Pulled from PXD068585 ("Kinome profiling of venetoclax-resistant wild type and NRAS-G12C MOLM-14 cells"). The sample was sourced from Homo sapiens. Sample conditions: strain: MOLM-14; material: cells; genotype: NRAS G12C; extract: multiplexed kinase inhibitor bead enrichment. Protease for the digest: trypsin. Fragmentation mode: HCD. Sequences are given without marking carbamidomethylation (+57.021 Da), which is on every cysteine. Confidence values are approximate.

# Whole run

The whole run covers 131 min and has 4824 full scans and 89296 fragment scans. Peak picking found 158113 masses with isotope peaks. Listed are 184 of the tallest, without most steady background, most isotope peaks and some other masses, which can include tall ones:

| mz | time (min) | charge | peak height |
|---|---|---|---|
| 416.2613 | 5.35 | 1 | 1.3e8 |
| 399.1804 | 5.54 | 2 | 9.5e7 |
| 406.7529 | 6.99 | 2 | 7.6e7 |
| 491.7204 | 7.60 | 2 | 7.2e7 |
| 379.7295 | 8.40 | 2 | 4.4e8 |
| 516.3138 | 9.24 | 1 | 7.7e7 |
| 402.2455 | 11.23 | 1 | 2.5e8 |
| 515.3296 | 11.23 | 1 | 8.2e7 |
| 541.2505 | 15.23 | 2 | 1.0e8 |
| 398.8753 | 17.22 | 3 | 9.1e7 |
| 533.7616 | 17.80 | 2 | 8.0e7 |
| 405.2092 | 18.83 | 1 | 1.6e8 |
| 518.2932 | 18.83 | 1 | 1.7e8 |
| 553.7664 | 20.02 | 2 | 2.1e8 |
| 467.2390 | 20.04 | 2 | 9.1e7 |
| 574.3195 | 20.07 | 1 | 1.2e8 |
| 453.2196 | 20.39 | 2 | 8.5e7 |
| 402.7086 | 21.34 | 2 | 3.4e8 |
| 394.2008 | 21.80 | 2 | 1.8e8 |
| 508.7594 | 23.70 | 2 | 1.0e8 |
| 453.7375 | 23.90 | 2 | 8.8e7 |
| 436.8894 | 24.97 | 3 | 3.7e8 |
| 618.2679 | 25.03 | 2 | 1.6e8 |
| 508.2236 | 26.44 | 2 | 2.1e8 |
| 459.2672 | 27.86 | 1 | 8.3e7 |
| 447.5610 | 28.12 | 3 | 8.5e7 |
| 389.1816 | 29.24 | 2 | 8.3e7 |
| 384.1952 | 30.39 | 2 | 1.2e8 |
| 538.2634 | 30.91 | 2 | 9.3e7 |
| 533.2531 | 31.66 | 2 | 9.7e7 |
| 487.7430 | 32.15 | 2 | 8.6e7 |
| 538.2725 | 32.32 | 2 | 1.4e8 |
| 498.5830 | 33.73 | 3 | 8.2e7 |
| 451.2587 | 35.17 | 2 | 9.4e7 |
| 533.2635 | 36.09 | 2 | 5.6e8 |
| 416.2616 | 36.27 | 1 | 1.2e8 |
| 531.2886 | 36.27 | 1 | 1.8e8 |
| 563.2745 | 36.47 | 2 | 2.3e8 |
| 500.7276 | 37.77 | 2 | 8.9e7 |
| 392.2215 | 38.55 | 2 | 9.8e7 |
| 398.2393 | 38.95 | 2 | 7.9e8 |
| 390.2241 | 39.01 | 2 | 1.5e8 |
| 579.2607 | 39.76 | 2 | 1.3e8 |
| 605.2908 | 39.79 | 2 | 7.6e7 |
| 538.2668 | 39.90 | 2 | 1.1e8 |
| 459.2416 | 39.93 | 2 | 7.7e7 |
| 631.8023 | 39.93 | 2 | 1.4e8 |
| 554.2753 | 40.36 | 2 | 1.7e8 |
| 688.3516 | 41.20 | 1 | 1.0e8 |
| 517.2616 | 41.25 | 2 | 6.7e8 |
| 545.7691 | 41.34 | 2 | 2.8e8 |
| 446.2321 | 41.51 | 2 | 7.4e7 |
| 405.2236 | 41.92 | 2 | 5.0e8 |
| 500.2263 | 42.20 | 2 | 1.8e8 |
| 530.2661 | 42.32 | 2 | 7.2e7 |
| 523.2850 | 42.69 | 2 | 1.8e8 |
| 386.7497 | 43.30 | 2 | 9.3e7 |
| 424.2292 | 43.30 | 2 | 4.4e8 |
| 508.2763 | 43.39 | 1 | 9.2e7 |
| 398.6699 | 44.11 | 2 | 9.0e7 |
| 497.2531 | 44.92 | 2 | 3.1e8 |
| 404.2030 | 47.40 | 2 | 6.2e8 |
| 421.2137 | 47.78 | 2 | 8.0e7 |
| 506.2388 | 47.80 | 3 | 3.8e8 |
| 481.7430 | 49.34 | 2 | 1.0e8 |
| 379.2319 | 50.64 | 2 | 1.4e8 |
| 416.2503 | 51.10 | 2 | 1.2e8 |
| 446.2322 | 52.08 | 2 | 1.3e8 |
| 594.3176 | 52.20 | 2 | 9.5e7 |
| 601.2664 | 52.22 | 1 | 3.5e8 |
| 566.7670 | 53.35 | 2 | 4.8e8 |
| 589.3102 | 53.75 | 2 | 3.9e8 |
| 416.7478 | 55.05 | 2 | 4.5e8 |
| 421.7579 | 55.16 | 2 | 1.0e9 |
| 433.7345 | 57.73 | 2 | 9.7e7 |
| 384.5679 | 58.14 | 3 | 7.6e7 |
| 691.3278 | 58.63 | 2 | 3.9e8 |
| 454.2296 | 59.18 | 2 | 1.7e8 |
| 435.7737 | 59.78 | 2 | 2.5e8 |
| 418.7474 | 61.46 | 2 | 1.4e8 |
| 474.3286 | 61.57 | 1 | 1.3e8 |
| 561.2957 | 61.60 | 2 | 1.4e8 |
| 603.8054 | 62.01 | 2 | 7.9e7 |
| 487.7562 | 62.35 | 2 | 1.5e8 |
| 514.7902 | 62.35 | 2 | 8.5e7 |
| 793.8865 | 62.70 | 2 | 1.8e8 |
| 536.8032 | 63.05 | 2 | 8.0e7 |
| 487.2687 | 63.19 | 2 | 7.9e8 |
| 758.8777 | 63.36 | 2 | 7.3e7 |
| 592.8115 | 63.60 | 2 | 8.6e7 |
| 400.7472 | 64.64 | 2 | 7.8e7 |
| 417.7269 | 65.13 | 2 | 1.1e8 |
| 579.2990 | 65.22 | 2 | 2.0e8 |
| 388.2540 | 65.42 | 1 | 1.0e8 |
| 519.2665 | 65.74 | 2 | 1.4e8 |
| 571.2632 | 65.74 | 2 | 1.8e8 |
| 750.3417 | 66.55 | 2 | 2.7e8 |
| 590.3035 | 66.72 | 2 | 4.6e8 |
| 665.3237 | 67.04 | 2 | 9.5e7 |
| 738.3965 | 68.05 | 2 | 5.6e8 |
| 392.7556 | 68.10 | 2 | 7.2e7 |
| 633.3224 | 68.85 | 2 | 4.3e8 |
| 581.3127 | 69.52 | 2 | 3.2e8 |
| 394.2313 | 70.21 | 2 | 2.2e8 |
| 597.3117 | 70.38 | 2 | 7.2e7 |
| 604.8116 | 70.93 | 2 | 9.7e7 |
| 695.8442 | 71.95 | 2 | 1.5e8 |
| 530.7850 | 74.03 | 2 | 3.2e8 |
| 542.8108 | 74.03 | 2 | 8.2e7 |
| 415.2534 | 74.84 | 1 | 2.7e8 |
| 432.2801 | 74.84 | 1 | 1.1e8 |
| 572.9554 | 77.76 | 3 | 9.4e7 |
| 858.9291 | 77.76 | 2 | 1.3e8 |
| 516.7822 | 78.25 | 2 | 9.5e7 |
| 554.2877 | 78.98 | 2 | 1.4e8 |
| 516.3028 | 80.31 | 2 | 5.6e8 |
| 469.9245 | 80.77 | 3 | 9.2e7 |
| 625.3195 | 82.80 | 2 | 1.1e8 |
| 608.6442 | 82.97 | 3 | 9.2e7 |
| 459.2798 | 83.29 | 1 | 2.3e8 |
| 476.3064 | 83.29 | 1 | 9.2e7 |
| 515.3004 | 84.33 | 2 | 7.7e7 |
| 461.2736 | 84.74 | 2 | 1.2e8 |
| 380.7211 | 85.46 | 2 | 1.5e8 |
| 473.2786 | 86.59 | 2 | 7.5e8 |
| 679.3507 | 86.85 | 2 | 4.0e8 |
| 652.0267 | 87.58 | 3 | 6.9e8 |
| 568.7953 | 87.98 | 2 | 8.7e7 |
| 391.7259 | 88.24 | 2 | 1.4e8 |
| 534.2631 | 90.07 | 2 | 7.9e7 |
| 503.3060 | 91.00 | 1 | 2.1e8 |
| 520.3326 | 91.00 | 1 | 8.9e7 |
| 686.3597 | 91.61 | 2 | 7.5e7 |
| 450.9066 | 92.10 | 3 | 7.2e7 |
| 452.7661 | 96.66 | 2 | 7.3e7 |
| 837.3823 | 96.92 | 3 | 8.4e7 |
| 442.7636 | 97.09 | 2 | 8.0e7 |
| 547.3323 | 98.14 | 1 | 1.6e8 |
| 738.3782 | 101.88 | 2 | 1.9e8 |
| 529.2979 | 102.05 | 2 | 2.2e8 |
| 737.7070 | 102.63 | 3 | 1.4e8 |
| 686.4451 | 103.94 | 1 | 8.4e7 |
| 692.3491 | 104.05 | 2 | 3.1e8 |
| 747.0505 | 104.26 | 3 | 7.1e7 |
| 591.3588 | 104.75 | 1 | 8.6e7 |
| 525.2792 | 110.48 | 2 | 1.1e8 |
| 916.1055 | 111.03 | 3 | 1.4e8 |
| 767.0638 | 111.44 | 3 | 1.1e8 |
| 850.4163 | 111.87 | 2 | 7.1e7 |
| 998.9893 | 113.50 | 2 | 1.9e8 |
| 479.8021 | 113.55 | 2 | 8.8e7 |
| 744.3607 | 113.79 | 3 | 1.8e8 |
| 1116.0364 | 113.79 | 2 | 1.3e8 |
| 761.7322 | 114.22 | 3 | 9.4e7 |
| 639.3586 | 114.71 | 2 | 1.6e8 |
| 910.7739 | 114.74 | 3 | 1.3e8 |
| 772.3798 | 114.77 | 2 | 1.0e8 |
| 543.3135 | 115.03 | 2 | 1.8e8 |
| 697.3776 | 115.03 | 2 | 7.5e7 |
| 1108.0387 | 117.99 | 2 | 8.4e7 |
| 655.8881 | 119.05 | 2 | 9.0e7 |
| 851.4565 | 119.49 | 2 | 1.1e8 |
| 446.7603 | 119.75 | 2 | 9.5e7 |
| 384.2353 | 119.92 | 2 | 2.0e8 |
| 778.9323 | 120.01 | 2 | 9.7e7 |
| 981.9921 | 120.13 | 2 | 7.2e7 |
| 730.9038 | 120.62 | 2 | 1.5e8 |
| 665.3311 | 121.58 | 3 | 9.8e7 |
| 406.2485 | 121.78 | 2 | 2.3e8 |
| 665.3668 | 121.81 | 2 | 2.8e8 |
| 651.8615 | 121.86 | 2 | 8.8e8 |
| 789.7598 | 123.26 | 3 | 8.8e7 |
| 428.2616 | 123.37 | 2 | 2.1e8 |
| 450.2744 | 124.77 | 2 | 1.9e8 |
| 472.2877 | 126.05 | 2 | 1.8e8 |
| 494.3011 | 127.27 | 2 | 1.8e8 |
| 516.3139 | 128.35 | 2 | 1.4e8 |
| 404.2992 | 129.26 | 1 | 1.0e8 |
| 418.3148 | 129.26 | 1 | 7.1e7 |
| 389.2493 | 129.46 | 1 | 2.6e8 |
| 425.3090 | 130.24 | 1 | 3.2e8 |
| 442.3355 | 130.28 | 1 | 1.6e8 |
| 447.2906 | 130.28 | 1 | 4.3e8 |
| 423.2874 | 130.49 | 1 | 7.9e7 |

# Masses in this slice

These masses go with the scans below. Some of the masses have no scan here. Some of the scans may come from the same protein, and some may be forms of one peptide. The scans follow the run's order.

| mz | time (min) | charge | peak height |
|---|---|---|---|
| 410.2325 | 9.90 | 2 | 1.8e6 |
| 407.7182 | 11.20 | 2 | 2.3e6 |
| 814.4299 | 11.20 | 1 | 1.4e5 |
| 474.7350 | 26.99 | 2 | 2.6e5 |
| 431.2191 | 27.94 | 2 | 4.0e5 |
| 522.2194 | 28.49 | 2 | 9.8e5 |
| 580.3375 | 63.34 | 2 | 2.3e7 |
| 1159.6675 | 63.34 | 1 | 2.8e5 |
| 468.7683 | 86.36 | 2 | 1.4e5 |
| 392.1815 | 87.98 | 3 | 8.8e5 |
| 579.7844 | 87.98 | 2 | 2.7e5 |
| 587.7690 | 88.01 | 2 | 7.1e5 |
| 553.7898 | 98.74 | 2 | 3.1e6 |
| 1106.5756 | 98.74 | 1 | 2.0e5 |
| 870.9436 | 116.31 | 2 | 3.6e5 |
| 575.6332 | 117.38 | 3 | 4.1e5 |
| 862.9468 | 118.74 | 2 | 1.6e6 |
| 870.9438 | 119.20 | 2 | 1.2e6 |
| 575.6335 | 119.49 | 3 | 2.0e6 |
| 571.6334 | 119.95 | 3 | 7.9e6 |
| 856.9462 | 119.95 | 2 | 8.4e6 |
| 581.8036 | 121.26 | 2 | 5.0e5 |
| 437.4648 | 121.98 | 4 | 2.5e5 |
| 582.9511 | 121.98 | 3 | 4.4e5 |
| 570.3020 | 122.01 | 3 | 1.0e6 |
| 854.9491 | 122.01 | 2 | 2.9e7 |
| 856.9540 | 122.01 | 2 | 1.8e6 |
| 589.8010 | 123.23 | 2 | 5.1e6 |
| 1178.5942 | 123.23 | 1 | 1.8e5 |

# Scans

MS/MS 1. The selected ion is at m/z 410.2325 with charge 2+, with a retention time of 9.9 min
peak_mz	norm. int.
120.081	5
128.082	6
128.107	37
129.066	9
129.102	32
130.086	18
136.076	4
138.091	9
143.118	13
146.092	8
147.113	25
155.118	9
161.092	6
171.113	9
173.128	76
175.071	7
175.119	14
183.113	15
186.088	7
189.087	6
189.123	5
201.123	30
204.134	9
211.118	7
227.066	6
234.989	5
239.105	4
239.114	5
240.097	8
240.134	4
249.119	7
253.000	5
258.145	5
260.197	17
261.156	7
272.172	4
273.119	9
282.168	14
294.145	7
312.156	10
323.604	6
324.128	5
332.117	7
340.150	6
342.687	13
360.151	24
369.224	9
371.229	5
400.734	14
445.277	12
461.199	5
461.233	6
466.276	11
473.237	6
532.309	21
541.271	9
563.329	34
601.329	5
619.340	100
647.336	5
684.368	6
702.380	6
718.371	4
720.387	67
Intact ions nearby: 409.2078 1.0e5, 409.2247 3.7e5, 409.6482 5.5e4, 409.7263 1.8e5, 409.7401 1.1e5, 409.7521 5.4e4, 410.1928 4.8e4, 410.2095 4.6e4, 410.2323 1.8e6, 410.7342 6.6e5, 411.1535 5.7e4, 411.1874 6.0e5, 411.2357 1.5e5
First choice: VTSSGQIK, probability 99%
Protein: Cyclin-dependent kinase 6 (CDK6, Q00534)
Interpreted peaks:
129.10,y(1)-H2O+
130.09,y(1)-NH3+
147.11,y(1)+
161.09,TS-CO internal
173.13,a(2)+
175.07,SS internal
183.11,b(2)-H2O+
186.09,GQ internal
189.09,TS internal
201.12,b(2)+
258.15,y(5)-NH3++
260.20,y(2)+
273.12,SGQ internal
360.15,SSGQ internal
371.23,y(3)-NH3+
445.28,y(4)+
532.31,y(5)+
601.33,y(6)-H2O+
619.34,y(6)+
702.38,y(7)-H2O+
720.39,y(7)+

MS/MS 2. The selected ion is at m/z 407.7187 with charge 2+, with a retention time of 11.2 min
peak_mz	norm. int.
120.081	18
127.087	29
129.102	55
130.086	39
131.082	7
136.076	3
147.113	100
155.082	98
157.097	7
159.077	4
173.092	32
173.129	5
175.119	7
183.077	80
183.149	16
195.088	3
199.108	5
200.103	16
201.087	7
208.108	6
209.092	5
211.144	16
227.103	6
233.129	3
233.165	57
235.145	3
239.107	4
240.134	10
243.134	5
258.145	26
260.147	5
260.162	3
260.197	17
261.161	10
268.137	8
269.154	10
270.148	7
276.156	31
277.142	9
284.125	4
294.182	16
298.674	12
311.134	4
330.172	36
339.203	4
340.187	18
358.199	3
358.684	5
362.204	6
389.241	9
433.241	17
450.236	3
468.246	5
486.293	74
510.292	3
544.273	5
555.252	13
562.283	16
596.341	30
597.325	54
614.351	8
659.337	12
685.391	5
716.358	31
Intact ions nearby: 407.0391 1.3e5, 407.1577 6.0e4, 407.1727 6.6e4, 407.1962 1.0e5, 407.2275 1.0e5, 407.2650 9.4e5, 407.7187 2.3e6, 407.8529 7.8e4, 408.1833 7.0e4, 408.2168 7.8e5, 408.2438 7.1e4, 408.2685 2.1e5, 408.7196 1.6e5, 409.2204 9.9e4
First choice: [Acetyl]-SAQPIEK, probability 85%
Protein: Cyclin-dependent kinase 6 (CDK6, Q00534)
Interpreted peaks:
129.10,y(1)-H2O+
130.09,y(1)-NH3+
147.11,y(1)+
173.09,a(2)+
183.08,b(2)-H2O+
183.15,PI-CO internal
200.10,AQ internal
201.09,b(2)+
211.14,PI internal
243.13,IE internal
258.15,y(2)-H2O+
276.16,y(2)+
298.67,y(5)-H2O++
311.13,b(3)-H2O+
339.20,QPI internal
340.19,PIE internal
389.24,y(3)+
468.25,QPIE internal
486.29,y(4)+
596.34,y(5)-H2O+
597.33,y(5)-NH3+
614.35,y(5)+
685.39,y(6)+

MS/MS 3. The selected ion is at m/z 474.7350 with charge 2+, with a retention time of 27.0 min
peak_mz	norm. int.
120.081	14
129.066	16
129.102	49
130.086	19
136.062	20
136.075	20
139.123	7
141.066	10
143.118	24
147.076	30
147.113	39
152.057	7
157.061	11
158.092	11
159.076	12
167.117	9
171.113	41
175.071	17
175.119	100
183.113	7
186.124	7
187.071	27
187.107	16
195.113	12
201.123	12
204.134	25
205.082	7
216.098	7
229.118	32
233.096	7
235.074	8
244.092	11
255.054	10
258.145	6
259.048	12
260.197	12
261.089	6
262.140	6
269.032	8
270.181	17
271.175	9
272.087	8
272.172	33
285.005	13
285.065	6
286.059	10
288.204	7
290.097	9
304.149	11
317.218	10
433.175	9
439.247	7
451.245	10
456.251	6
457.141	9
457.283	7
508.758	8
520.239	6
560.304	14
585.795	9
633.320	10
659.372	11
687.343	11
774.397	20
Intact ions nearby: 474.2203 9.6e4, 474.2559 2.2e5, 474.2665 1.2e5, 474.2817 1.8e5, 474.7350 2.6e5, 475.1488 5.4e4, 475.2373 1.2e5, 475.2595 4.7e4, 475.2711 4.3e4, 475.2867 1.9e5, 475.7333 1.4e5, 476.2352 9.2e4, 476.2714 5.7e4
First choice: SSDVDQLGK, probability 99%
Protein: Cyclin-dependent kinase 6 (CDK6, Q00534)
Interpreted peaks:
129.10,y(1)-H2O+
130.09,y(1)-NH3+
147.08,a(2)+
147.11,y(1)+
157.06,b(2)-H2O+
175.07,b(2)+
186.12,y(2)-H2O+
187.11,y(2)-NH3+
204.13,y(2)+
272.09,b(3)-H2O+
290.10,b(3)+
317.22,y(3)+
560.30,y(5)+
659.37,y(6)+
774.40,y(7)+

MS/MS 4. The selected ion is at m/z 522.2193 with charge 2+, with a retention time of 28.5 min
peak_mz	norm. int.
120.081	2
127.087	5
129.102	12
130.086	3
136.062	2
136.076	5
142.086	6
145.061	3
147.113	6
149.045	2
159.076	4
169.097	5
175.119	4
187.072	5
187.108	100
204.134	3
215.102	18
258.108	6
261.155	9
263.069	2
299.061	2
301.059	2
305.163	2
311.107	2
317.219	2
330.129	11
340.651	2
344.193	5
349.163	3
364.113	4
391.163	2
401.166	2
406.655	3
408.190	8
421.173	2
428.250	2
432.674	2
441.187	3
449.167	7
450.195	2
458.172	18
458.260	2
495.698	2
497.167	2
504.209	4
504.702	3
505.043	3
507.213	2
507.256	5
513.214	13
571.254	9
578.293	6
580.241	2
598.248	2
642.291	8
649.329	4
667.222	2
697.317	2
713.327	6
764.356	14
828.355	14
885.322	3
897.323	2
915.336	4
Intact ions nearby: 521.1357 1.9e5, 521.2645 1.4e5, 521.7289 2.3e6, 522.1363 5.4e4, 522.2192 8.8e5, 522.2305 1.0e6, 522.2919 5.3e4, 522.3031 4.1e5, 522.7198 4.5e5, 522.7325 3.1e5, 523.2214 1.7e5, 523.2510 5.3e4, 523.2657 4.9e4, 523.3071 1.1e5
Compared with scan 3, this peptide measures about 94.97 Da heavier. Recurring here: scan 3's y(1)+, y(2)+ and y(3)+.
First choice: GSSDVDQLGK with a calcium ion in place of two protons (+37.947 Da) (unlocalised), probability 90%
Protein: Cyclin-dependent kinase 6 (CDK6, Q00534)
Interpreted peaks:
129.10,y(1)-H2O+
130.09,y(1)-NH3+
145.06,b(2)+
147.11,y(1)+
187.11,y(2)-NH3+
204.13,y(2)+
317.22,y(3)+
340.65,y(6)-NH3++
349.16,y(6)++
428.25,y(4)-NH3+
441.19,y(8)-H2O++
450.20,y(8)++
513.21,p-H2O++
580.24,y(5)-H2O+
598.25,y(5)+
697.32,y(6)+
897.32,b(9)+

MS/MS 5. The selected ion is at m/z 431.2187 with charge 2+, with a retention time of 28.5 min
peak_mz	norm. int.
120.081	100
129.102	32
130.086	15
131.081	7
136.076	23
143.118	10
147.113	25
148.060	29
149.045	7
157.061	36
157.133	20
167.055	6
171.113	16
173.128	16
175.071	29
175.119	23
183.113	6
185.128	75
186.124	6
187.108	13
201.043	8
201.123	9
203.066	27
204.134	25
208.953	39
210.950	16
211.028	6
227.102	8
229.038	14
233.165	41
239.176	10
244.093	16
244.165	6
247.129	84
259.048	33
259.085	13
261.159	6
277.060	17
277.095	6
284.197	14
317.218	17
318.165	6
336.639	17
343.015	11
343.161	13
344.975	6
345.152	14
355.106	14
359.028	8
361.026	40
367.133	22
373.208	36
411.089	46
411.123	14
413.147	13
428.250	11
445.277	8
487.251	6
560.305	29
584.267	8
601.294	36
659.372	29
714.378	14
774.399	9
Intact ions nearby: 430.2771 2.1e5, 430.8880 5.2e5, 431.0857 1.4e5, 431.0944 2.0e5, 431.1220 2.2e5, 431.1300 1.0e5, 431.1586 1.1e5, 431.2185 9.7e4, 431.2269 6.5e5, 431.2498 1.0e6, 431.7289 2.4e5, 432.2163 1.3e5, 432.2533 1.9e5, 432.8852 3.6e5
Against scan 3, the neutral mass is about 87.03 Da lighter. The peaks in common include that scan's y(1)+, y(2)+, y(3)+, y(5)+, y(6)+ and y(7)+. Shifted by that mass: scan 3's b(3)+ to 203.07 (b(2)+ here).
First choice: SDVDQLGK, probability 99%
Protein: Cyclin-dependent kinase 6 (CDK6, Q00534)
Interpreted peaks:
129.10,y(1)-H2O+
130.09,y(1)-NH3+
147.11,y(1)+
175.07,a(2)+
186.12,y(2)-H2O+
187.11,y(2)-NH3+
203.07,b(2)+
204.13,y(2)+
317.22,y(3)+
428.25,y(4)-NH3+
445.28,y(4)+
560.31,y(5)+
659.37,y(6)+
774.40,y(7)+

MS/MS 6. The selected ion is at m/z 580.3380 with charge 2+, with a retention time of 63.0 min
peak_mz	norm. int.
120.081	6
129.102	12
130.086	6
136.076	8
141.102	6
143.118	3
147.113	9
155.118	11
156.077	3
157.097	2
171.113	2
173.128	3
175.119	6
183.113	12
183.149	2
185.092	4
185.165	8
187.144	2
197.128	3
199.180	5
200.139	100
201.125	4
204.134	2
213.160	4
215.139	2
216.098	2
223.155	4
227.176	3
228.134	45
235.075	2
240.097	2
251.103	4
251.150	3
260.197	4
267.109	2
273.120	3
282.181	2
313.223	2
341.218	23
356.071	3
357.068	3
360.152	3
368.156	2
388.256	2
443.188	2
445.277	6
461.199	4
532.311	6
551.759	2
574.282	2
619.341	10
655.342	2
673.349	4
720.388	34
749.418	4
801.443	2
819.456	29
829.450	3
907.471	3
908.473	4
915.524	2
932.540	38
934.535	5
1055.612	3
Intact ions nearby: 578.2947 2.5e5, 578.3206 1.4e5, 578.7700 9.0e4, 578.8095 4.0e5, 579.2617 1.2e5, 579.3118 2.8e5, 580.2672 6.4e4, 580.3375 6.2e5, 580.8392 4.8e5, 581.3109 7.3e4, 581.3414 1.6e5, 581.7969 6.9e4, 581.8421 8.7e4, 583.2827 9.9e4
Against scan 1, this peptide measures about 340.21 Da heavier. The peaks in common include scan 1's y(1)+, y(2)+, y(4)+, y(5)+, y(6)+ and y(7)+.
First choice: NILVTSSGQIK, probability 99%
Protein: Cyclin-dependent kinase 6 (CDK6, Q00534)
Interpreted peaks:
129.10,y(1)-H2O+
130.09,y(1)-NH3+
147.11,y(1)+
173.13,VT-CO internal
183.11,VT-H2O internal
185.17,LV-CO internal
199.18,IL-CO internal
200.14,a(2)+
201.13,VT internal
213.16,LV internal
227.18,IL internal
228.13,b(2)+
260.20,y(2)+
273.12,SGQ internal
313.22,a(3)+
341.22,b(3)+
360.15,SSGQ internal
388.26,y(3)+
445.28,y(4)+
532.31,y(5)+
619.34,y(6)+
720.39,y(7)+
801.44,y(8)-H2O+
819.46,y(8)+
932.54,y(9)+

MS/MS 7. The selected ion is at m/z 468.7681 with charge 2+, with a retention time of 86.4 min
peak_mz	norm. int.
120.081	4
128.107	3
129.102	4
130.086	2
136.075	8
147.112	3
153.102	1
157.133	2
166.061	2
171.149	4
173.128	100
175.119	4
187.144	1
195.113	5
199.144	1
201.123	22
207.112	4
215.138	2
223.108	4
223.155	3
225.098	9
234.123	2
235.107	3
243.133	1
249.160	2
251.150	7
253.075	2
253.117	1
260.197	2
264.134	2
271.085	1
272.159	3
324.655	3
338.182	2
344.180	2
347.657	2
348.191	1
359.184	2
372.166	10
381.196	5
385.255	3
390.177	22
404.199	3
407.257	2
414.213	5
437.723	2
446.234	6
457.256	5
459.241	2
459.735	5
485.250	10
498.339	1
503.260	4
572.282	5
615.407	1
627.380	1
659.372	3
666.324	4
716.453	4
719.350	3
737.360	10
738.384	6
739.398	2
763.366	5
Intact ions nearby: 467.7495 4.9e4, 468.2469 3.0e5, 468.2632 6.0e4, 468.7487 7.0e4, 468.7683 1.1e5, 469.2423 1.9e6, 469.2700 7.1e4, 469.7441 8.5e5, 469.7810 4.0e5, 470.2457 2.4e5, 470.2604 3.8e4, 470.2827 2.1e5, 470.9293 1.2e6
First choice: VVTLWYR, probability 85%
Protein: Cyclin-dependent kinase 6 (CDK6, Q00534) (or a close relative)
Interpreted peaks:
136.08,imm(Y)
171.15,a(2)+
175.12,y(1)+
199.14,b(2)+
338.18,y(2)+
738.38,y(5)+

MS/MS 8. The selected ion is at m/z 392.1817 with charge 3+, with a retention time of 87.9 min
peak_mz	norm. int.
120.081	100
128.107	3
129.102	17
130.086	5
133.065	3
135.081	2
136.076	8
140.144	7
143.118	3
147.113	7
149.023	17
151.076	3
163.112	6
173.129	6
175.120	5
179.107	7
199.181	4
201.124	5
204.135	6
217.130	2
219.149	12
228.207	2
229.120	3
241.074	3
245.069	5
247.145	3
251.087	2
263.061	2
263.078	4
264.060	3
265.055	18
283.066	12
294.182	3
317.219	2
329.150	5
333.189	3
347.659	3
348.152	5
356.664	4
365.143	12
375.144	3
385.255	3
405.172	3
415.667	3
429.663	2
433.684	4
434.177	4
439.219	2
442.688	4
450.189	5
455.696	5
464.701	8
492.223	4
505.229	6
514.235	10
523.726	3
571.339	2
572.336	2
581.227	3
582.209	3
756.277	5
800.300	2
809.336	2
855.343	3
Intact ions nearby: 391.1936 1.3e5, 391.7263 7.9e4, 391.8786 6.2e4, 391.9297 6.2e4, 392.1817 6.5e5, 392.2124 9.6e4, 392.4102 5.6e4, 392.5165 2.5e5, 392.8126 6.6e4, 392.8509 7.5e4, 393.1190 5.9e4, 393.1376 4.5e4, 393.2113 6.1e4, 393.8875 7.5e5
First choice: FVTDIDELGK, carrying a calcium ion in place of two protons (+37.947 Da) at an undetermined site, probability 90%
Protein: Cyclin-dependent kinase 6 (CDK6, Q00534)
Interpreted peaks:
120.08,imm(F)
129.10,y(1)-H2O+
130.09,y(1)-NH3+
147.11,y(1)+
173.13,VT-CO internal
201.12,VT internal
204.14,y(2)+
219.15,a(2)+
229.12,DI internal
247.15,b(2)+
317.22,y(3)+
347.66,y(6)-H2O++
348.15,y(6)-NH3++
356.66,y(6)++
405.17,y(7)-H2O++
455.70,y(8)-H2O++
464.70,y(8)++
505.23,y(9)-H2O++
514.24,y(9)++
581.23,y(5)-H2O+
582.21,y(5)-NH3+
809.34,y(7)-H2O+

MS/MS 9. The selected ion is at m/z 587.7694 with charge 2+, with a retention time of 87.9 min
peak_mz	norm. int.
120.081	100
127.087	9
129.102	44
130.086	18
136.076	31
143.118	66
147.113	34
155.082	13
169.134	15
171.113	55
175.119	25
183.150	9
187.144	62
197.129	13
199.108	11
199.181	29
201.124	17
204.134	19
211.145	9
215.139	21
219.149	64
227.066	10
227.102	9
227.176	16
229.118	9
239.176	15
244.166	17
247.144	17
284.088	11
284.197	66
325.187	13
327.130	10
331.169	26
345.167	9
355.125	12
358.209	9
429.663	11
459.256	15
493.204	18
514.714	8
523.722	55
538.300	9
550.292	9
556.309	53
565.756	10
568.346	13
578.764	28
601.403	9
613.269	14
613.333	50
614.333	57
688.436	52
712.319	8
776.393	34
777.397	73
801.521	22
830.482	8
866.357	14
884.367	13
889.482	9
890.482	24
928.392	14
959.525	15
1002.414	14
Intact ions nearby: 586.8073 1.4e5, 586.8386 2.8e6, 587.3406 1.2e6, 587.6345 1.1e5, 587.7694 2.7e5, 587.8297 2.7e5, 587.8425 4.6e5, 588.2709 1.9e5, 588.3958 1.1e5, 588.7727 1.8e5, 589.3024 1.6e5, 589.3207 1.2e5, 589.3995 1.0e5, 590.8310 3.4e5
First choice: FVTDIDELGK with a calcium ion in place of two protons (+37.947 Da); the site is not settled, probability 40%
Protein: Cyclin-dependent kinase 6 (CDK6, Q00534), if the peptide is right
Interpreted peaks:
120.08,imm(F)
129.10,y(1)-H2O+
130.09,y(1)-NH3+
147.11,y(1)+
204.13,y(2)+
219.15,a(2)+
247.14,b(2)+
578.76,p-H2O++
712.32,y(6)+
928.39,y(8)+

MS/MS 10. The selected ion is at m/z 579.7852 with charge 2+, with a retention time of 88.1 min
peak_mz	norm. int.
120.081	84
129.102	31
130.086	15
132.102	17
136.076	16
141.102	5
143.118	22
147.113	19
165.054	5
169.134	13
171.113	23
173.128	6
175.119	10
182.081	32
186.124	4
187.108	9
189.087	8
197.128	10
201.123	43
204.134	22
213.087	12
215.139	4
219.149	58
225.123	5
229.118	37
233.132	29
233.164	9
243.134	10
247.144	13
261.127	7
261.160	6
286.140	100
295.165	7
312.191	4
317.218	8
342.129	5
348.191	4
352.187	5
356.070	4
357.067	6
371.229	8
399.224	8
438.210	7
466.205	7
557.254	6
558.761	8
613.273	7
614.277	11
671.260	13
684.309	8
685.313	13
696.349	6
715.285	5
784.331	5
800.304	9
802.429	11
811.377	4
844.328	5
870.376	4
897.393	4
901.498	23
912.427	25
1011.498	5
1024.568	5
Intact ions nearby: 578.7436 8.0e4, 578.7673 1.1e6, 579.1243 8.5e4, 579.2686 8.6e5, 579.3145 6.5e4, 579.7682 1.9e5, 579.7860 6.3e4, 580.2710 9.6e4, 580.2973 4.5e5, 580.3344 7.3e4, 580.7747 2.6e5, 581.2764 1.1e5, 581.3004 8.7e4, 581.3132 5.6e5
Against scan 8, this peptide measures about 15.97 Da lighter. Shared peaks include that scan's b(2)+, y(1)+, y(2)+ and y(3)+.
First choice: FVTDIDELGK + a sodium ion in place of a proton (+21.982 Da) (site open), probability 90%
Protein: Cyclin-dependent kinase 6 (CDK6, Q00534)
Interpreted peaks:
120.08,imm(F)
129.10,y(1)-H2O+
130.09,y(1)-NH3+
147.11,y(1)+
186.12,y(2)-H2O+
187.11,y(2)-NH3+
204.13,y(2)+
219.15,a(2)+
247.14,b(2)+
317.22,y(3)+
348.19,b(3)+
696.35,y(6)+
811.38,y(7)+
912.43,y(8)+
1011.50,y(9)+

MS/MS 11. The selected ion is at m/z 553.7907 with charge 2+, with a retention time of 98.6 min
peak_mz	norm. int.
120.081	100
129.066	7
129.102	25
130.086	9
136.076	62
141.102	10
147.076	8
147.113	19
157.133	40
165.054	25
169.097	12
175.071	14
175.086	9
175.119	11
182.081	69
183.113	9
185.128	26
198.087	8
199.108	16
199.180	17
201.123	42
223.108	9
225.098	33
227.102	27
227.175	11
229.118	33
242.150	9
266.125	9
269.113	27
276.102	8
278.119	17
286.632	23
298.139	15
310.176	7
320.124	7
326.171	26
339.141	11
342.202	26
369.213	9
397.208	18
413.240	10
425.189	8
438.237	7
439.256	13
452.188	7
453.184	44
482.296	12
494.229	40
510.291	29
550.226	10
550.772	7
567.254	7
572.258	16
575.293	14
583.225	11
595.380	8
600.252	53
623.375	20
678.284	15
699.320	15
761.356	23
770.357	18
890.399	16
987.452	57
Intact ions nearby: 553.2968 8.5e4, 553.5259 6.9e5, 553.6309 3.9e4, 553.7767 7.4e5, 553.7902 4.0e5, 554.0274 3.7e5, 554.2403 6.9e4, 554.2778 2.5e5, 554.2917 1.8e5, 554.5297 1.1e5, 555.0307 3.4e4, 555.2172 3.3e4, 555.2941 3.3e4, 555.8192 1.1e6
First choice: APEVLLQSSY, probability 99%
Protein: Cyclin-dependent kinase 6 (CDK6, Q00534)
Interpreted peaks:
136.08,imm(Y)
141.10,a(2)+
169.10,b(2)+
182.08,y(1)+
269.11,y(2)+
298.14,b(3)+
369.21,a(4)+
397.21,b(4)+
482.30,a(5)+
510.29,b(5)+
595.38,a(6)+
623.38,b(6)+

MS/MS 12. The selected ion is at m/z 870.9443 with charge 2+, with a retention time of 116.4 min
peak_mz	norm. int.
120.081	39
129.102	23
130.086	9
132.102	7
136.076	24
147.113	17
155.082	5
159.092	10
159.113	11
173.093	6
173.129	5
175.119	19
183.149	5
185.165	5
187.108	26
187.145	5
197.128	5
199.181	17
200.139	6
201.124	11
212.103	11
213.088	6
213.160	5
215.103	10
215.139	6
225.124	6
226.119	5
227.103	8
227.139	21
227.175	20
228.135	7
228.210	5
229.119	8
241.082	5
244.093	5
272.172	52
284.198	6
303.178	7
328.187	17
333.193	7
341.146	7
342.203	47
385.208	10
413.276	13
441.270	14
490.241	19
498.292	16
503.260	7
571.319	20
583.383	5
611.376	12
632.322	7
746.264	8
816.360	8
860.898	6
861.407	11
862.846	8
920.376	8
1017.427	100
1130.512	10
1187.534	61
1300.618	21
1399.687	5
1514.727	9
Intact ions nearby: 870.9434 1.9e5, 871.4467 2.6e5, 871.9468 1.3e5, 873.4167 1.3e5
First choice: ILDVIGLPGEEDW[Dioxidation]PR, probability 90%
Protein: Cyclin-dependent kinase 6 (CDK6, Q00534)
Interpreted peaks:
155.08,PG internal
159.09,imm(W)
175.12,y(1)+
185.17,VI-CO internal
187.11,DV-CO internal
199.18,a(2)+
201.12,LD-CO internal
213.16,VI internal
215.10,DV internal
227.18,b(2)+
229.12,LD internal
272.17,y(2)+
284.20,IGL internal
328.19,LDV internal
342.20,b(3)+
385.21,DVIG internal
413.28,a(4)+
441.27,b(4)+
490.24,y(3)+
583.38,a(6)+
611.38,b(6)+
746.26,PGEEDW[Dioxidation] internal
920.38,y(7)+
1017.43,y(8)+
1130.51,y(9)+
1187.53,y(10)+
1300.62,y(11)+
1399.69,y(12)+
1514.73,y(13)+

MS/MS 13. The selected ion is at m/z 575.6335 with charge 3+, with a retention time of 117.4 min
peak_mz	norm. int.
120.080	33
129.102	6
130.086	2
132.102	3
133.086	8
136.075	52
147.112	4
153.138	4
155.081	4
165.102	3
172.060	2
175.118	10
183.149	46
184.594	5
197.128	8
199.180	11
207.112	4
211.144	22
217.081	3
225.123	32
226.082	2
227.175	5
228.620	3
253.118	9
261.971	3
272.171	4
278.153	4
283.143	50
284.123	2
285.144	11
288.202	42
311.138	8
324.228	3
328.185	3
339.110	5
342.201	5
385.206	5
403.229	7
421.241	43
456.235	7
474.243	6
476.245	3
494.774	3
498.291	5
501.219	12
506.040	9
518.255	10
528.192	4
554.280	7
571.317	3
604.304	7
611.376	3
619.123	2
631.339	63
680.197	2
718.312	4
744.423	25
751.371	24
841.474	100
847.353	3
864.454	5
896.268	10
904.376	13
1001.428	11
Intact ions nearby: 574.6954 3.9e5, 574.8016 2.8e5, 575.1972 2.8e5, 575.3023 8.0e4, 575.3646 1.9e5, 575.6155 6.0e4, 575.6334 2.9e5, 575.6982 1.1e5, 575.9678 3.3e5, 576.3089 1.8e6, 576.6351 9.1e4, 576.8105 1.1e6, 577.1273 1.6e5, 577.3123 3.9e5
First choice: ILDVIGLPGEEDW[Oxidation]PR, probability 40%
Protein: Cyclin-dependent kinase 6 (CDK6, Q00534), if the peptide is right
Interpreted peaks:
175.12,y(1)+
199.18,a(2)+
227.18,b(2)+
272.17,y(2)+
342.20,b(3)+
456.24,y(3)-H2O+
474.24,y(3)+
501.22,y(8)++
611.38,b(6)+
718.31,y(5)+
847.35,y(6)+
904.38,y(7)+
1001.43,y(8)+

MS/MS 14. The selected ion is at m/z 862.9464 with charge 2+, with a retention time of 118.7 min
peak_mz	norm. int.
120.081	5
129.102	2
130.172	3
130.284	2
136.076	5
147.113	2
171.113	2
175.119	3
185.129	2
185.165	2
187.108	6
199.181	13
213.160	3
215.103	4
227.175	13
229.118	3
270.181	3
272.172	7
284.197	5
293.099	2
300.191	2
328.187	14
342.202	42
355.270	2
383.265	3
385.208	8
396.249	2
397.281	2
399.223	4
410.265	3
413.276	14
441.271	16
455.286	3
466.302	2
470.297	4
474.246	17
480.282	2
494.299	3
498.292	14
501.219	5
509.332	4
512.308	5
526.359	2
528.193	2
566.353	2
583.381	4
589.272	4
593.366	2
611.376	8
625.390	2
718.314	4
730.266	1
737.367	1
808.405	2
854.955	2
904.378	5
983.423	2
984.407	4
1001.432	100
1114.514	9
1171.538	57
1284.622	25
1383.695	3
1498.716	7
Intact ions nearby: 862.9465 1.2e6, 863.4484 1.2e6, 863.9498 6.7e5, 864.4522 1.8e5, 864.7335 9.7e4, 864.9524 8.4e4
Relative to scan 12, this peptide measures about 16.00 Da lighter. The peaks in common include that scan's b(2)+, b(3)+, b(4)+, b(6)+, y(1)+ and y(2)+. Moved by the same mass: that scan's y(3)+ to 474.25, y(7)+ to 904.38, y(8)+ to 1001.43, y(9)+ to 1114.51, y(10)+ to 1171.54.
First choice: ILDVIGLPGEEDW[Oxidation]PR, probability 90%
Protein: Cyclin-dependent kinase 6 (CDK6, Q00534)
Interpreted peaks:
171.11,IG internal
175.12,y(1)+
185.17,VI-CO internal
187.11,DV-CO internal
199.18,a(2)+
213.16,VI internal
215.10,DV internal
227.18,b(2)+
229.12,LD internal
270.18,VIG internal
272.17,y(2)+
284.20,IGL internal
328.19,LDV internal
342.20,b(3)+
383.27,VIGL internal
385.21,DVIG internal
413.28,a(4)+
441.27,b(4)+
474.25,y(3)+
501.22,y(8)++
528.19,PGEED internal
583.38,a(6)+
589.27,y(4)+
593.37,b(6)-H2O+
611.38,b(6)+
718.31,y(5)+
730.27,PGEEDW[Oxidation] internal
904.38,y(7)+
983.42,y(8)-H2O+
984.41,y(8)-NH3+
1001.43,y(8)+
1114.51,y(9)+
1171.54,y(10)+
1284.62,y(11)+
1383.70,y(12)+
1498.72,y(13)+

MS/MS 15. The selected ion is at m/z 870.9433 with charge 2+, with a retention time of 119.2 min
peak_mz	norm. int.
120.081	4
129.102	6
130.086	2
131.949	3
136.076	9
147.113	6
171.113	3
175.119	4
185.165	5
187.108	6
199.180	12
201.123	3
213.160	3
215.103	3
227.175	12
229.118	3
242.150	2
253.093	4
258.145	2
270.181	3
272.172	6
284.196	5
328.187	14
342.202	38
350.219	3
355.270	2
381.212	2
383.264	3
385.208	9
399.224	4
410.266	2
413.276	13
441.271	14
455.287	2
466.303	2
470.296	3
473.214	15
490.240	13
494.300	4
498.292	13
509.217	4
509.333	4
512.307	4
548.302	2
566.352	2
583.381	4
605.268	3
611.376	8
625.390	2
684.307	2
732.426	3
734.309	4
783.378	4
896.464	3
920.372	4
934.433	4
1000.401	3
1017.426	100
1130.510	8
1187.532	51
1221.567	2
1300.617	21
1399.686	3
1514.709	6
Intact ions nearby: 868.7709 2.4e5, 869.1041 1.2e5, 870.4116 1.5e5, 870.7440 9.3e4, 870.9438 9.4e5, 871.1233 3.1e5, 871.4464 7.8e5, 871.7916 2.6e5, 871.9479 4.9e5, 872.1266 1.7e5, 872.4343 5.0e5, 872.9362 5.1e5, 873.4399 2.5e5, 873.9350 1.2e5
Same precursor as scan 12, but 3 min later. Recurring here: that scan's y(3)+, y(7)+, y(8)+, y(9)+, y(10)+, y(11)+, y(12)+ and y(13)+.
First choice: ILDVIGLPGEEDW[Dioxidation]PR, probability 90%
Protein: Cyclin-dependent kinase 6 (CDK6, Q00534)
Interpreted peaks:
171.11,IG internal
175.12,y(1)+
185.17,VI-CO internal
187.11,DV-CO internal
199.18,a(2)+
201.12,LD-CO internal
213.16,VI internal
215.10,DV internal
227.18,b(2)+
229.12,LD internal
270.18,VIG internal
272.17,y(2)+
284.20,IGL internal
328.19,LDV internal
342.20,b(3)+
383.26,VIGL internal
385.21,DVIG internal
413.28,a(4)+
441.27,b(4)+
473.21,y(3)-NH3+
490.24,y(3)+
509.22,y(8)++
583.38,a(6)+
605.27,y(4)+
611.38,b(6)+
734.31,y(5)+
920.37,y(7)+
1000.40,y(8)-NH3+
1017.43,y(8)+
1130.51,y(9)+
1187.53,y(10)+
1300.62,y(11)+
1399.69,y(12)+
1514.71,y(13)+

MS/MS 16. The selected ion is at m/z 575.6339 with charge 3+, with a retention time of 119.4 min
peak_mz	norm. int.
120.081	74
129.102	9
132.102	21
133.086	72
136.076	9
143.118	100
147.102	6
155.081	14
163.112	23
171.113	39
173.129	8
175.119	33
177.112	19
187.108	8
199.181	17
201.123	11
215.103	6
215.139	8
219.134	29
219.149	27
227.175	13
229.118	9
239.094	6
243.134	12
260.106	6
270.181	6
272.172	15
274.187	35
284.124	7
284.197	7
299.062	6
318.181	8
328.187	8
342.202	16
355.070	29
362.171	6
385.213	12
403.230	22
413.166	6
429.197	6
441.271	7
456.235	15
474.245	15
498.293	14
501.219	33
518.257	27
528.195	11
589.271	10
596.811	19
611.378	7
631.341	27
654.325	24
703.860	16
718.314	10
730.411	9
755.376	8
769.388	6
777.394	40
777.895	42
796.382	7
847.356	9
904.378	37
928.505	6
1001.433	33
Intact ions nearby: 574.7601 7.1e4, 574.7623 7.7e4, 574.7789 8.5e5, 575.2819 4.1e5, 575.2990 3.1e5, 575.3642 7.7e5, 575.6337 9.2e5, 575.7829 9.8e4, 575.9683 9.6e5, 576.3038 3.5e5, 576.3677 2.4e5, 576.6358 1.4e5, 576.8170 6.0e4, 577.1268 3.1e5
The same neutral mass as scan 14, at another charge. Recurring here: scan 14's y(1)+, y(2)+, y(3)+, y(4)+, y(5)+, y(7)+, y(8)+ and y(8)++.
First choice: ILDVIGLPGEEDW[Oxidation]PR, probability 75%
Protein: Cyclin-dependent kinase 6 (CDK6, Q00534), if the peptide is right
Interpreted peaks:
175.12,y(1)+
199.18,a(2)+
227.18,b(2)+
270.18,VIG internal
272.17,y(2)+
284.12,PGE internal
284.20,IGL internal
328.19,LDV internal
342.20,b(3)+
413.17,PGEE internal
441.27,b(4)+
456.24,y(3)-H2O+
474.25,y(3)+
501.22,y(8)++
528.20,PGEED internal
589.27,y(4)+
611.38,b(6)+
718.31,y(5)+
847.36,y(6)+
904.38,y(7)+
1001.43,y(8)+

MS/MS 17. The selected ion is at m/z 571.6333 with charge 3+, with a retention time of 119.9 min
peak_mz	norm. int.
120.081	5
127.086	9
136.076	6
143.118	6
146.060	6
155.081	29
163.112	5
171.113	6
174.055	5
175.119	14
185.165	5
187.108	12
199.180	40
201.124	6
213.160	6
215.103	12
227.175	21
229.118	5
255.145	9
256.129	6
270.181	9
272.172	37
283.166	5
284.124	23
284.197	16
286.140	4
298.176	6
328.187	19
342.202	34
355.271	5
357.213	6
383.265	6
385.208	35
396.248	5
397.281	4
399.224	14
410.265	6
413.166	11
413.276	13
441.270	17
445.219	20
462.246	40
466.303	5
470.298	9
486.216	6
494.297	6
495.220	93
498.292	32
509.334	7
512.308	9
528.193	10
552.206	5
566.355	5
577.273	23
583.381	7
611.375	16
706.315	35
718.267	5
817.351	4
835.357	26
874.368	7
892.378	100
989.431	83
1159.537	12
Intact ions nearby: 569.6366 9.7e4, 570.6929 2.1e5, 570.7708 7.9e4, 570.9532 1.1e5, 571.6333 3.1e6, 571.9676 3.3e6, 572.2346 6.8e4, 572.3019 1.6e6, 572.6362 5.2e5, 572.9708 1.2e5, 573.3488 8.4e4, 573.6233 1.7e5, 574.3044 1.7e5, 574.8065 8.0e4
Against scan 14, this peptide measures about 12.00 Da lighter. Recurring here: that scan's b(2)+, b(3)+, b(4)+, b(6)+, y(1)+ and y(2)+. Moved by the same mass: scan 14's y(3)+ to 462.25, y(4)+ to 577.27, y(5)+ to 706.32, y(7)+ to 892.38, y(8)+ to 989.43.
First choice: ILDVIGLPGEEDW[Trp->Kynurenin]PR, probability 90%
Protein: Cyclin-dependent kinase 6 (CDK6, Q00534)
Interpreted peaks:
127.09,PG-CO internal
143.12,IG-CO internal
155.08,PG internal
171.11,IG internal
175.12,y(1)+
185.17,VI-CO internal
187.11,DV-CO internal
199.18,a(2)+
201.12,LD-CO internal
213.16,VI internal
215.10,DV internal
227.18,b(2)+
229.12,LD internal
255.15,y(2)-NH3+
270.18,VIG internal
272.17,y(2)+
284.12,PGE internal
284.20,IGL internal
328.19,LDV internal
342.20,b(3)+
383.27,VIGL internal
385.21,DVIG internal
413.17,PGEE internal
413.28,a(4)+
441.27,b(4)+
445.22,y(3)-NH3+
462.25,y(3)+
486.22,y(8)-H2O++
495.22,y(8)++
528.19,PGEED internal
577.27,y(4)+
583.38,a(6)+
611.38,b(6)+
706.32,y(5)+
718.27,PGEEDW[Trp->Kynurenin] internal
817.35,y(6)-H2O+
835.36,y(6)+
874.37,y(7)-H2O+
892.38,y(7)+
989.43,y(8)+
1159.54,y(10)+

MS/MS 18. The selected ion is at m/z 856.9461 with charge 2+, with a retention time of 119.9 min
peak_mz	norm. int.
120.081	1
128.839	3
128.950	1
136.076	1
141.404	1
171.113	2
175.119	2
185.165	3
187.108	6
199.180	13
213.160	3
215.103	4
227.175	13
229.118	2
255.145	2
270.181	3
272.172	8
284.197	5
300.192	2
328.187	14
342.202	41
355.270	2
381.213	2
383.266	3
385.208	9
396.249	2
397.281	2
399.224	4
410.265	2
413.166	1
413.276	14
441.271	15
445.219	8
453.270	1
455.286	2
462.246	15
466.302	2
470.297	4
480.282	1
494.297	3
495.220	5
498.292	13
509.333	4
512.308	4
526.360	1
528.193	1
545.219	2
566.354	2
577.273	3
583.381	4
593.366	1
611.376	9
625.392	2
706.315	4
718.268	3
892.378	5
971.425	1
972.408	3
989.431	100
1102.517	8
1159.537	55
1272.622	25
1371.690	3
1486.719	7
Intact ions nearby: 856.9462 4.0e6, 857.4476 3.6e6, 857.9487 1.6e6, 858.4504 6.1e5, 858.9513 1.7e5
Same neutral mass as scan 17, at another charge and at about the same time. Shared peaks include that scan's y(2)+, y(3)+, y(4)+, y(5)+, y(7)+, y(8)+, y(8)++ and y(10)+.
First choice: ILDVIGLPGEEDW[Trp->Kynurenin]PR, probability 90%
Protein: Cyclin-dependent kinase 6 (CDK6, Q00534)
Interpreted peaks:
171.11,IG internal
175.12,y(1)+
185.17,VI-CO internal
187.11,DV-CO internal
199.18,a(2)+
213.16,VI internal
215.10,DV internal
227.18,b(2)+
229.12,LD internal
255.15,y(2)-NH3+
270.18,VIG internal
272.17,y(2)+
284.20,IGL internal
328.19,LDV internal
342.20,b(3)+
383.27,VIGL internal
385.21,DVIG internal
413.17,PGEE internal
413.28,a(4)+
441.27,b(4)+
445.22,y(3)-NH3+
462.25,y(3)+
495.22,y(8)++
528.19,PGEED internal
577.27,y(4)+
583.38,a(6)+
593.37,b(6)-H2O+
611.38,b(6)+
706.32,y(5)+
718.27,PGEEDW[Trp->Kynurenin] internal
892.38,y(7)+
971.43,y(8)-H2O+
972.41,y(8)-NH3+
989.43,y(8)+
1102.52,y(9)+
1159.54,y(10)+
1272.62,y(11)+
1371.69,y(12)+
1486.72,y(13)+

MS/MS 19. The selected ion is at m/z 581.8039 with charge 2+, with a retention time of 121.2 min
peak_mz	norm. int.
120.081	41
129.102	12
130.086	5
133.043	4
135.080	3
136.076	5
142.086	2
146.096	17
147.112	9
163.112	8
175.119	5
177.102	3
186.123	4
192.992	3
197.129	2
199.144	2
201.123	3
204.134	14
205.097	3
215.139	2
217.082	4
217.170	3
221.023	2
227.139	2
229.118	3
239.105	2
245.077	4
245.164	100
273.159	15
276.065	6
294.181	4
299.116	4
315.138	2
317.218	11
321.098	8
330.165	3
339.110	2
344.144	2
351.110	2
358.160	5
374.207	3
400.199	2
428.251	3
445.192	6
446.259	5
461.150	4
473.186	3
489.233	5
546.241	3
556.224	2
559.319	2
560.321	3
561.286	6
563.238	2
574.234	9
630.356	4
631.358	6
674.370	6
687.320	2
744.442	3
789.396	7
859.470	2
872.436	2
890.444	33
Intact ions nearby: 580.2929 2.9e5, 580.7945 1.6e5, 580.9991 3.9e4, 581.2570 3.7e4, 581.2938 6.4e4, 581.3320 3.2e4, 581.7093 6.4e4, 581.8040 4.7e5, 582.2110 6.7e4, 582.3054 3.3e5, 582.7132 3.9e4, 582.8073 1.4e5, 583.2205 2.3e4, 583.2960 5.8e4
Against scan 10, the neutral mass is about 4.04 Da heavier. Shared peaks include scan 10's y(1)+, y(2)+ and y(3)+.
First choice: [Delta:H(2)C(2)]-FVTDIDELGK, probability 85%
Protein: Cyclin-dependent kinase 6 (CDK6, Q00534)
Interpreted peaks:
120.08,imm(F)
129.10,y(1)-H2O+
130.09,y(1)-NH3+
146.10,a(1)+
147.11,y(1)+
186.12,y(2)-H2O+
201.12,VT internal
204.13,y(2)+
217.08,TD internal
229.12,DI internal
245.08,DE internal
245.16,a(2)+
273.16,b(2)+
317.22,y(3)+
330.17,TDI internal
344.14,DID internal
358.16,IDE internal
374.21,b(3)+
428.25,y(4)-H2O+
445.19,TDID internal
446.26,y(4)+
473.19,DIDE internal
489.23,b(4)+
561.29,y(5)+
674.37,y(6)+
789.40,y(7)+
872.44,y(8)-H2O+
890.44,y(8)+

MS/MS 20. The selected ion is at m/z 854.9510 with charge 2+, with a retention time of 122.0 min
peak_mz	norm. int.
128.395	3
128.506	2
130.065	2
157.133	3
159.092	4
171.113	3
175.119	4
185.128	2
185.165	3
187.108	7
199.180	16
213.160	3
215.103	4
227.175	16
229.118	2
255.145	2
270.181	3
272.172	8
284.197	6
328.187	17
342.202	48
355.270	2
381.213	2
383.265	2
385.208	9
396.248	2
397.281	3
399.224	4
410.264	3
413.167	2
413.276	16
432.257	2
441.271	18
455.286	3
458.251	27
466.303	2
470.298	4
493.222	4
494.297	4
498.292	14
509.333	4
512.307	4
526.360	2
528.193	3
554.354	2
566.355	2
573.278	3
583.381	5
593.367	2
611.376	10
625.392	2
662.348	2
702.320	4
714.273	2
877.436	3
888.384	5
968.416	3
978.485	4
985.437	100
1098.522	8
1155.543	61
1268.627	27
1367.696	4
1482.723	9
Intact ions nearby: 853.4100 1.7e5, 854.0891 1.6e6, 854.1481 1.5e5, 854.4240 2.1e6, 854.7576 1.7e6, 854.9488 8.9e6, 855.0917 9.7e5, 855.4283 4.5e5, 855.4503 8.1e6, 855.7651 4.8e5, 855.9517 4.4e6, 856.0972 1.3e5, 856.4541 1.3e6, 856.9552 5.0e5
Relative to scan 18, the neutral mass is about 3.99 Da lighter. Recurring here: scan 18's b(2)+, b(3)+, b(4)+, b(6)+, y(1)+ and y(2)+. Moved by the same mass: scan 18's y(3)+ to 458.25, y(4)+ to 573.28, y(5)+ to 702.32, y(7)+ to 888.38, y(8)+ to 985.44.
First choice: ILDVIGLPGEEDWPR, probability 99%
Protein: Cyclin-dependent kinase 6 (CDK6, Q00534)
Interpreted peaks:
159.09,imm(W)
171.11,IG internal
175.12,y(1)+
185.17,VI-CO internal
187.11,DV-CO internal
199.18,a(2)+
213.16,VI internal
215.10,DV internal
227.18,b(2)+
229.12,LD internal
255.15,y(2)-NH3+
270.18,VIG internal
272.17,y(2)+
284.20,IGL internal
328.19,LDV internal
342.20,b(3)+
383.27,VIGL internal
385.21,DVIG internal
413.17,PGEE internal
413.28,a(4)+
441.27,b(4)+
458.25,y(3)+
493.22,y(8)++
526.36,a(5)+
528.19,PGEED internal
554.35,b(5)+
573.28,y(4)+
583.38,a(6)+
593.37,b(6)-H2O+
611.38,b(6)+
702.32,y(5)+
714.27,PGEEDW internal
888.38,y(7)+
968.42,y(8)-NH3+
985.44,y(8)+
1098.52,y(9)+
1155.54,y(10)+
1268.63,y(11)+
1367.70,y(12)+
1482.72,y(13)+
Probably mixed in: AISPDSPISQSWAEITSQTEGLSR [z=3] - b(2)+ 185.13, y(4)+ 432.26, y(6)+ 662.35, y(8)+ 877.44, y(9)+ 978.49

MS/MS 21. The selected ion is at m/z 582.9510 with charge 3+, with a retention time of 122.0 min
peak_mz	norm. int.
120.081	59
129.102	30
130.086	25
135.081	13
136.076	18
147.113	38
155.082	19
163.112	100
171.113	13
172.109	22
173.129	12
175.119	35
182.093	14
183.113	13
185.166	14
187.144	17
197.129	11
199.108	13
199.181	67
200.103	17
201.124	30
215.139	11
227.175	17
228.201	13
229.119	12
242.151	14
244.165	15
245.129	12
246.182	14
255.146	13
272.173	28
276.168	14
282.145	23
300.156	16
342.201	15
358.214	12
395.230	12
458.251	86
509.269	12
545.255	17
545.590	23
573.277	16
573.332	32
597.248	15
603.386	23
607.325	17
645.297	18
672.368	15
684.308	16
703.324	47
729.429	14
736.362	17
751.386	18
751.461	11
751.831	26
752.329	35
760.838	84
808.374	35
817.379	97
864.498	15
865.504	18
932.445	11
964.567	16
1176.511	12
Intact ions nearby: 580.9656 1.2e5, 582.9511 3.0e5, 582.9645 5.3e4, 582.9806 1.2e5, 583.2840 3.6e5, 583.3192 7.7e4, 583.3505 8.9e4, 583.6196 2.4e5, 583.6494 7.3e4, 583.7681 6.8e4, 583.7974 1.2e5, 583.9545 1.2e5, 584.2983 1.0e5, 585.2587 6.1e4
Against scan 20, the neutral mass is about 37.94 Da heavier. Recurring here: that scan's b(2)+, b(3)+, y(1)+, y(2)+, y(3)+ and y(4)+.
First choice: ILDVIGLPGEEDWPR with a calcium ion in place of two protons (+37.947 Da); the site is not settled, probability 90%
Protein: Cyclin-dependent kinase 6 (CDK6, Q00534)
Interpreted peaks:
155.08,PG internal
171.11,IG internal
175.12,y(1)+
199.18,a(2)+
201.12,LD-CO internal
227.18,b(2)+
229.12,LD internal
255.15,y(2)-NH3+
272.17,y(2)+
342.20,b(3)+
458.25,y(3)+
545.26,y(14)+++
545.59,y(14)+++ 13C
573.28,y(4)+
597.25,y(10)++
684.31,y(5)-H2O+
703.32,y(12)++
751.83,y(13)-H2O++
752.33,y(13)-NH3++
760.84,y(13)++
808.37,y(14)-H2O++
817.38,y(14)++

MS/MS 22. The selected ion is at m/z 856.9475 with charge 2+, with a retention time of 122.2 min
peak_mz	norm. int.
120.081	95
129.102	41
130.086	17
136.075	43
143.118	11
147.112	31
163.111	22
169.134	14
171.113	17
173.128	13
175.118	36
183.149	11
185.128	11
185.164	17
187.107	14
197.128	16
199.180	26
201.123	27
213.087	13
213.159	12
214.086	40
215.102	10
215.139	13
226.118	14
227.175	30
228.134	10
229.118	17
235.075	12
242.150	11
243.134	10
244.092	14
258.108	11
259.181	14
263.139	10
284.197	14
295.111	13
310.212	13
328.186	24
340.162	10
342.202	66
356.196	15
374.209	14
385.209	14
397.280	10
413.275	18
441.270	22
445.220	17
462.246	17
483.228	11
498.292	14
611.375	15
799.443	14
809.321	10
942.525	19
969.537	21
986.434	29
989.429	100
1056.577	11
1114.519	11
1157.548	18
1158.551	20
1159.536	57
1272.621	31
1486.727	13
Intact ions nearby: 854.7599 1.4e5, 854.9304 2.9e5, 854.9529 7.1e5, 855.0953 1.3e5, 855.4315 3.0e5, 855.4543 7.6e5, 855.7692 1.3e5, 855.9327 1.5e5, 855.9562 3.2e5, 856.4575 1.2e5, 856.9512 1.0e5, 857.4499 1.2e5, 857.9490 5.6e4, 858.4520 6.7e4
Same neutral mass as scan 17, at another charge, but 2 min later. Recurring here: that scan's b(2)+, b(3)+, b(4)+, b(6)+, y(1)+, y(3)+, y(8)+ and y(10)+.
First choice: ILDVIGLPGEEDW[Trp->Kynurenin]PR, probability 90%
Protein: Cyclin-dependent kinase 6 (CDK6, Q00534)
Interpreted peaks:
175.12,y(1)+
199.18,a(2)+
227.18,b(2)+
284.20,IGL internal
328.19,LDV internal
342.20,b(3)+
385.21,DVIG internal
413.28,a(4)+
441.27,b(4)+
445.22,y(3)-NH3+
462.25,y(3)+
611.38,b(6)+
989.43,y(8)+
1159.54,y(10)+
1272.62,y(11)+
1486.73,y(13)+

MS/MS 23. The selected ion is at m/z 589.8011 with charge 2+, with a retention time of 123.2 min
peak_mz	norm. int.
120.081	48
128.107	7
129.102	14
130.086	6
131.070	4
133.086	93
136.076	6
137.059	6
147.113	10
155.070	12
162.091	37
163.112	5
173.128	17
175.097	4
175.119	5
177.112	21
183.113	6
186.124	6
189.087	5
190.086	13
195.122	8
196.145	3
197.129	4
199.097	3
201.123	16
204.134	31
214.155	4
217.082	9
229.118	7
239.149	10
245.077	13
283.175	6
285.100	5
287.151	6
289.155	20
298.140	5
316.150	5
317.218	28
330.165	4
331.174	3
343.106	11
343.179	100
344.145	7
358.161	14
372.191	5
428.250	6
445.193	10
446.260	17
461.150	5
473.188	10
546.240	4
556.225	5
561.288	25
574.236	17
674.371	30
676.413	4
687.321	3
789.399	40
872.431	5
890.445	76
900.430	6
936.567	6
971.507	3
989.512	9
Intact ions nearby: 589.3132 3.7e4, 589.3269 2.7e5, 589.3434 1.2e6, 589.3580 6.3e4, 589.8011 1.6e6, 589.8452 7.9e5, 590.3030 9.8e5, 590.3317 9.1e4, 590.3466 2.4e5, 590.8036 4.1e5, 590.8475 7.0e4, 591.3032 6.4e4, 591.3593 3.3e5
Against scan 8, the neutral mass is about 4.06 Da heavier. Recurring here: that scan's y(1)+, y(2)+ and y(3)+.
First choice: [Acetyl]-FVTDIDELGK, probability 85%
Protein: Cyclin-dependent kinase 6 (CDK6, Q00534)
Interpreted peaks:
120.08,imm(F)
129.10,y(1)-H2O+
130.09,y(1)-NH3+
147.11,y(1)+
162.09,a(1)+
173.13,VT-CO internal
183.11,VT-H2O internal
186.12,y(2)-H2O+
189.09,TD-CO internal
190.09,b(1)+
201.12,VT internal
204.13,y(2)+
217.08,TD internal
229.12,DI internal
245.08,DE internal
289.16,b(2)+
298.14,VTD-H2O internal
316.15,VTD internal
317.22,y(3)+
330.17,TDI internal
344.15,DID internal
358.16,IDE internal
372.19,b(3)-H2O+
428.25,y(4)-H2O+
445.19,TDID internal
446.26,y(4)+
473.19,DIDE internal
561.29,y(5)+
674.37,y(6)+
789.40,y(7)+
872.43,y(8)-H2O+
890.45,y(8)+
971.51,y(9)-H2O+
989.51,y(9)+

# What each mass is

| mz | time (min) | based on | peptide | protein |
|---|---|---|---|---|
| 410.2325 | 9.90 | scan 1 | VTSSGQIK | CDK6 |
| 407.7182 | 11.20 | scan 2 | [Acetyl]-SAQPIEK | CDK6 |
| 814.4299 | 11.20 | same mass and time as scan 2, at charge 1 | [Acetyl]-SAQPIEK | CDK6 |
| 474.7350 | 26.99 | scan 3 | SSDVDQLGK | CDK6 |
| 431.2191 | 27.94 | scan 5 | SDVDQLGK | CDK6 |
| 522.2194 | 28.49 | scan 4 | GSSDVDQLGK plus a calcium ion in place of two protons (+37.947 Da), site not determined | CDK6 |
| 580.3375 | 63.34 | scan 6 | NILVTSSGQIK | CDK6 |
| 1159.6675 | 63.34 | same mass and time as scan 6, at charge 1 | NILVTSSGQIK | CDK6 |
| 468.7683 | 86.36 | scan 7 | VVTLWYR | CDK6 (or a close relative) |
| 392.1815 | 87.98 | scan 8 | FVTDIDELGK with a calcium ion in place of two protons (+37.947 Da) (unlocalised) | CDK6 |
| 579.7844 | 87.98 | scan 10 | FVTDIDELGK + a sodium ion in place of a proton (+21.982 Da) (site open) | CDK6 |
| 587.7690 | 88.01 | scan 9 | FVTDIDELGK + a calcium ion in place of two protons (+37.947 Da) (site open) (only a guess) | CDK6, if the peptide is right |
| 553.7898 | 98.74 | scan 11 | APEVLLQSSY | CDK6 |
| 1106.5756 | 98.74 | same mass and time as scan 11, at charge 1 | APEVLLQSSY | CDK6 |
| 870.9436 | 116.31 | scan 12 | ILDVIGLPGEEDW[Dioxidation]PR | CDK6 |
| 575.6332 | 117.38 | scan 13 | ILDVIGLPGEEDW[Oxidation]PR (only a guess) | CDK6, if the peptide is right |
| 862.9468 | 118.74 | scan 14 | ILDVIGLPGEEDW[Oxidation]PR | CDK6 |
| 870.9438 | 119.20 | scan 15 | ILDVIGLPGEEDW[Dioxidation]PR | CDK6 |
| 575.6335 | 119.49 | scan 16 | ILDVIGLPGEEDW[Oxidation]PR (uncertain) | CDK6, if the peptide is right |
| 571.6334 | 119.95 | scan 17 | ILDVIGLPGEEDW[Trp->Kynurenin]PR | CDK6 |
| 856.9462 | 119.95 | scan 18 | ILDVIGLPGEEDW[Trp->Kynurenin]PR | CDK6 |
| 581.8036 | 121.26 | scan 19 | [Delta:H(2)C(2)]-FVTDIDELGK | CDK6 |
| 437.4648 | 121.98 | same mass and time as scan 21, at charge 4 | ILDVIGLPGEEDWPR and a calcium ion in place of two protons (+37.947 Da), position not fixed by the fragments | CDK6 |
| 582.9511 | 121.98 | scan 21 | ILDVIGLPGEEDWPR with a calcium ion in place of two protons (+37.947 Da) (unlocalised) | CDK6 |
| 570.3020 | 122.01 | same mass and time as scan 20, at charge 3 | ILDVIGLPGEEDWPR | CDK6 |
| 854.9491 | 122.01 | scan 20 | ILDVIGLPGEEDWPR | CDK6 |
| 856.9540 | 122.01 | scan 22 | ILDVIGLPGEEDW[Trp->Kynurenin]PR | CDK6 |
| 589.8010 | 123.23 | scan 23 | [Acetyl]-FVTDIDELGK | CDK6 |
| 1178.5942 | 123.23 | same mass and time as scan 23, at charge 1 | [Acetyl]-FVTDIDELGK | CDK6 |

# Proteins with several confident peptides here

- Scans 1, 2, 3, 4, 5, 6, 7, 8, 10, 11, 12, 14, 15, 17, 18, 19, 20, 21, 22 and 23: 10 peptides of Cyclin-dependent kinase 6 (CDK6, Q00534). These scans cover residues 150-160, 180-196, 221-245 and 258-274 of its 326 residues. 1 of the peptides could also come from a close relative. Scans 9, 13 and 16 may belong here too.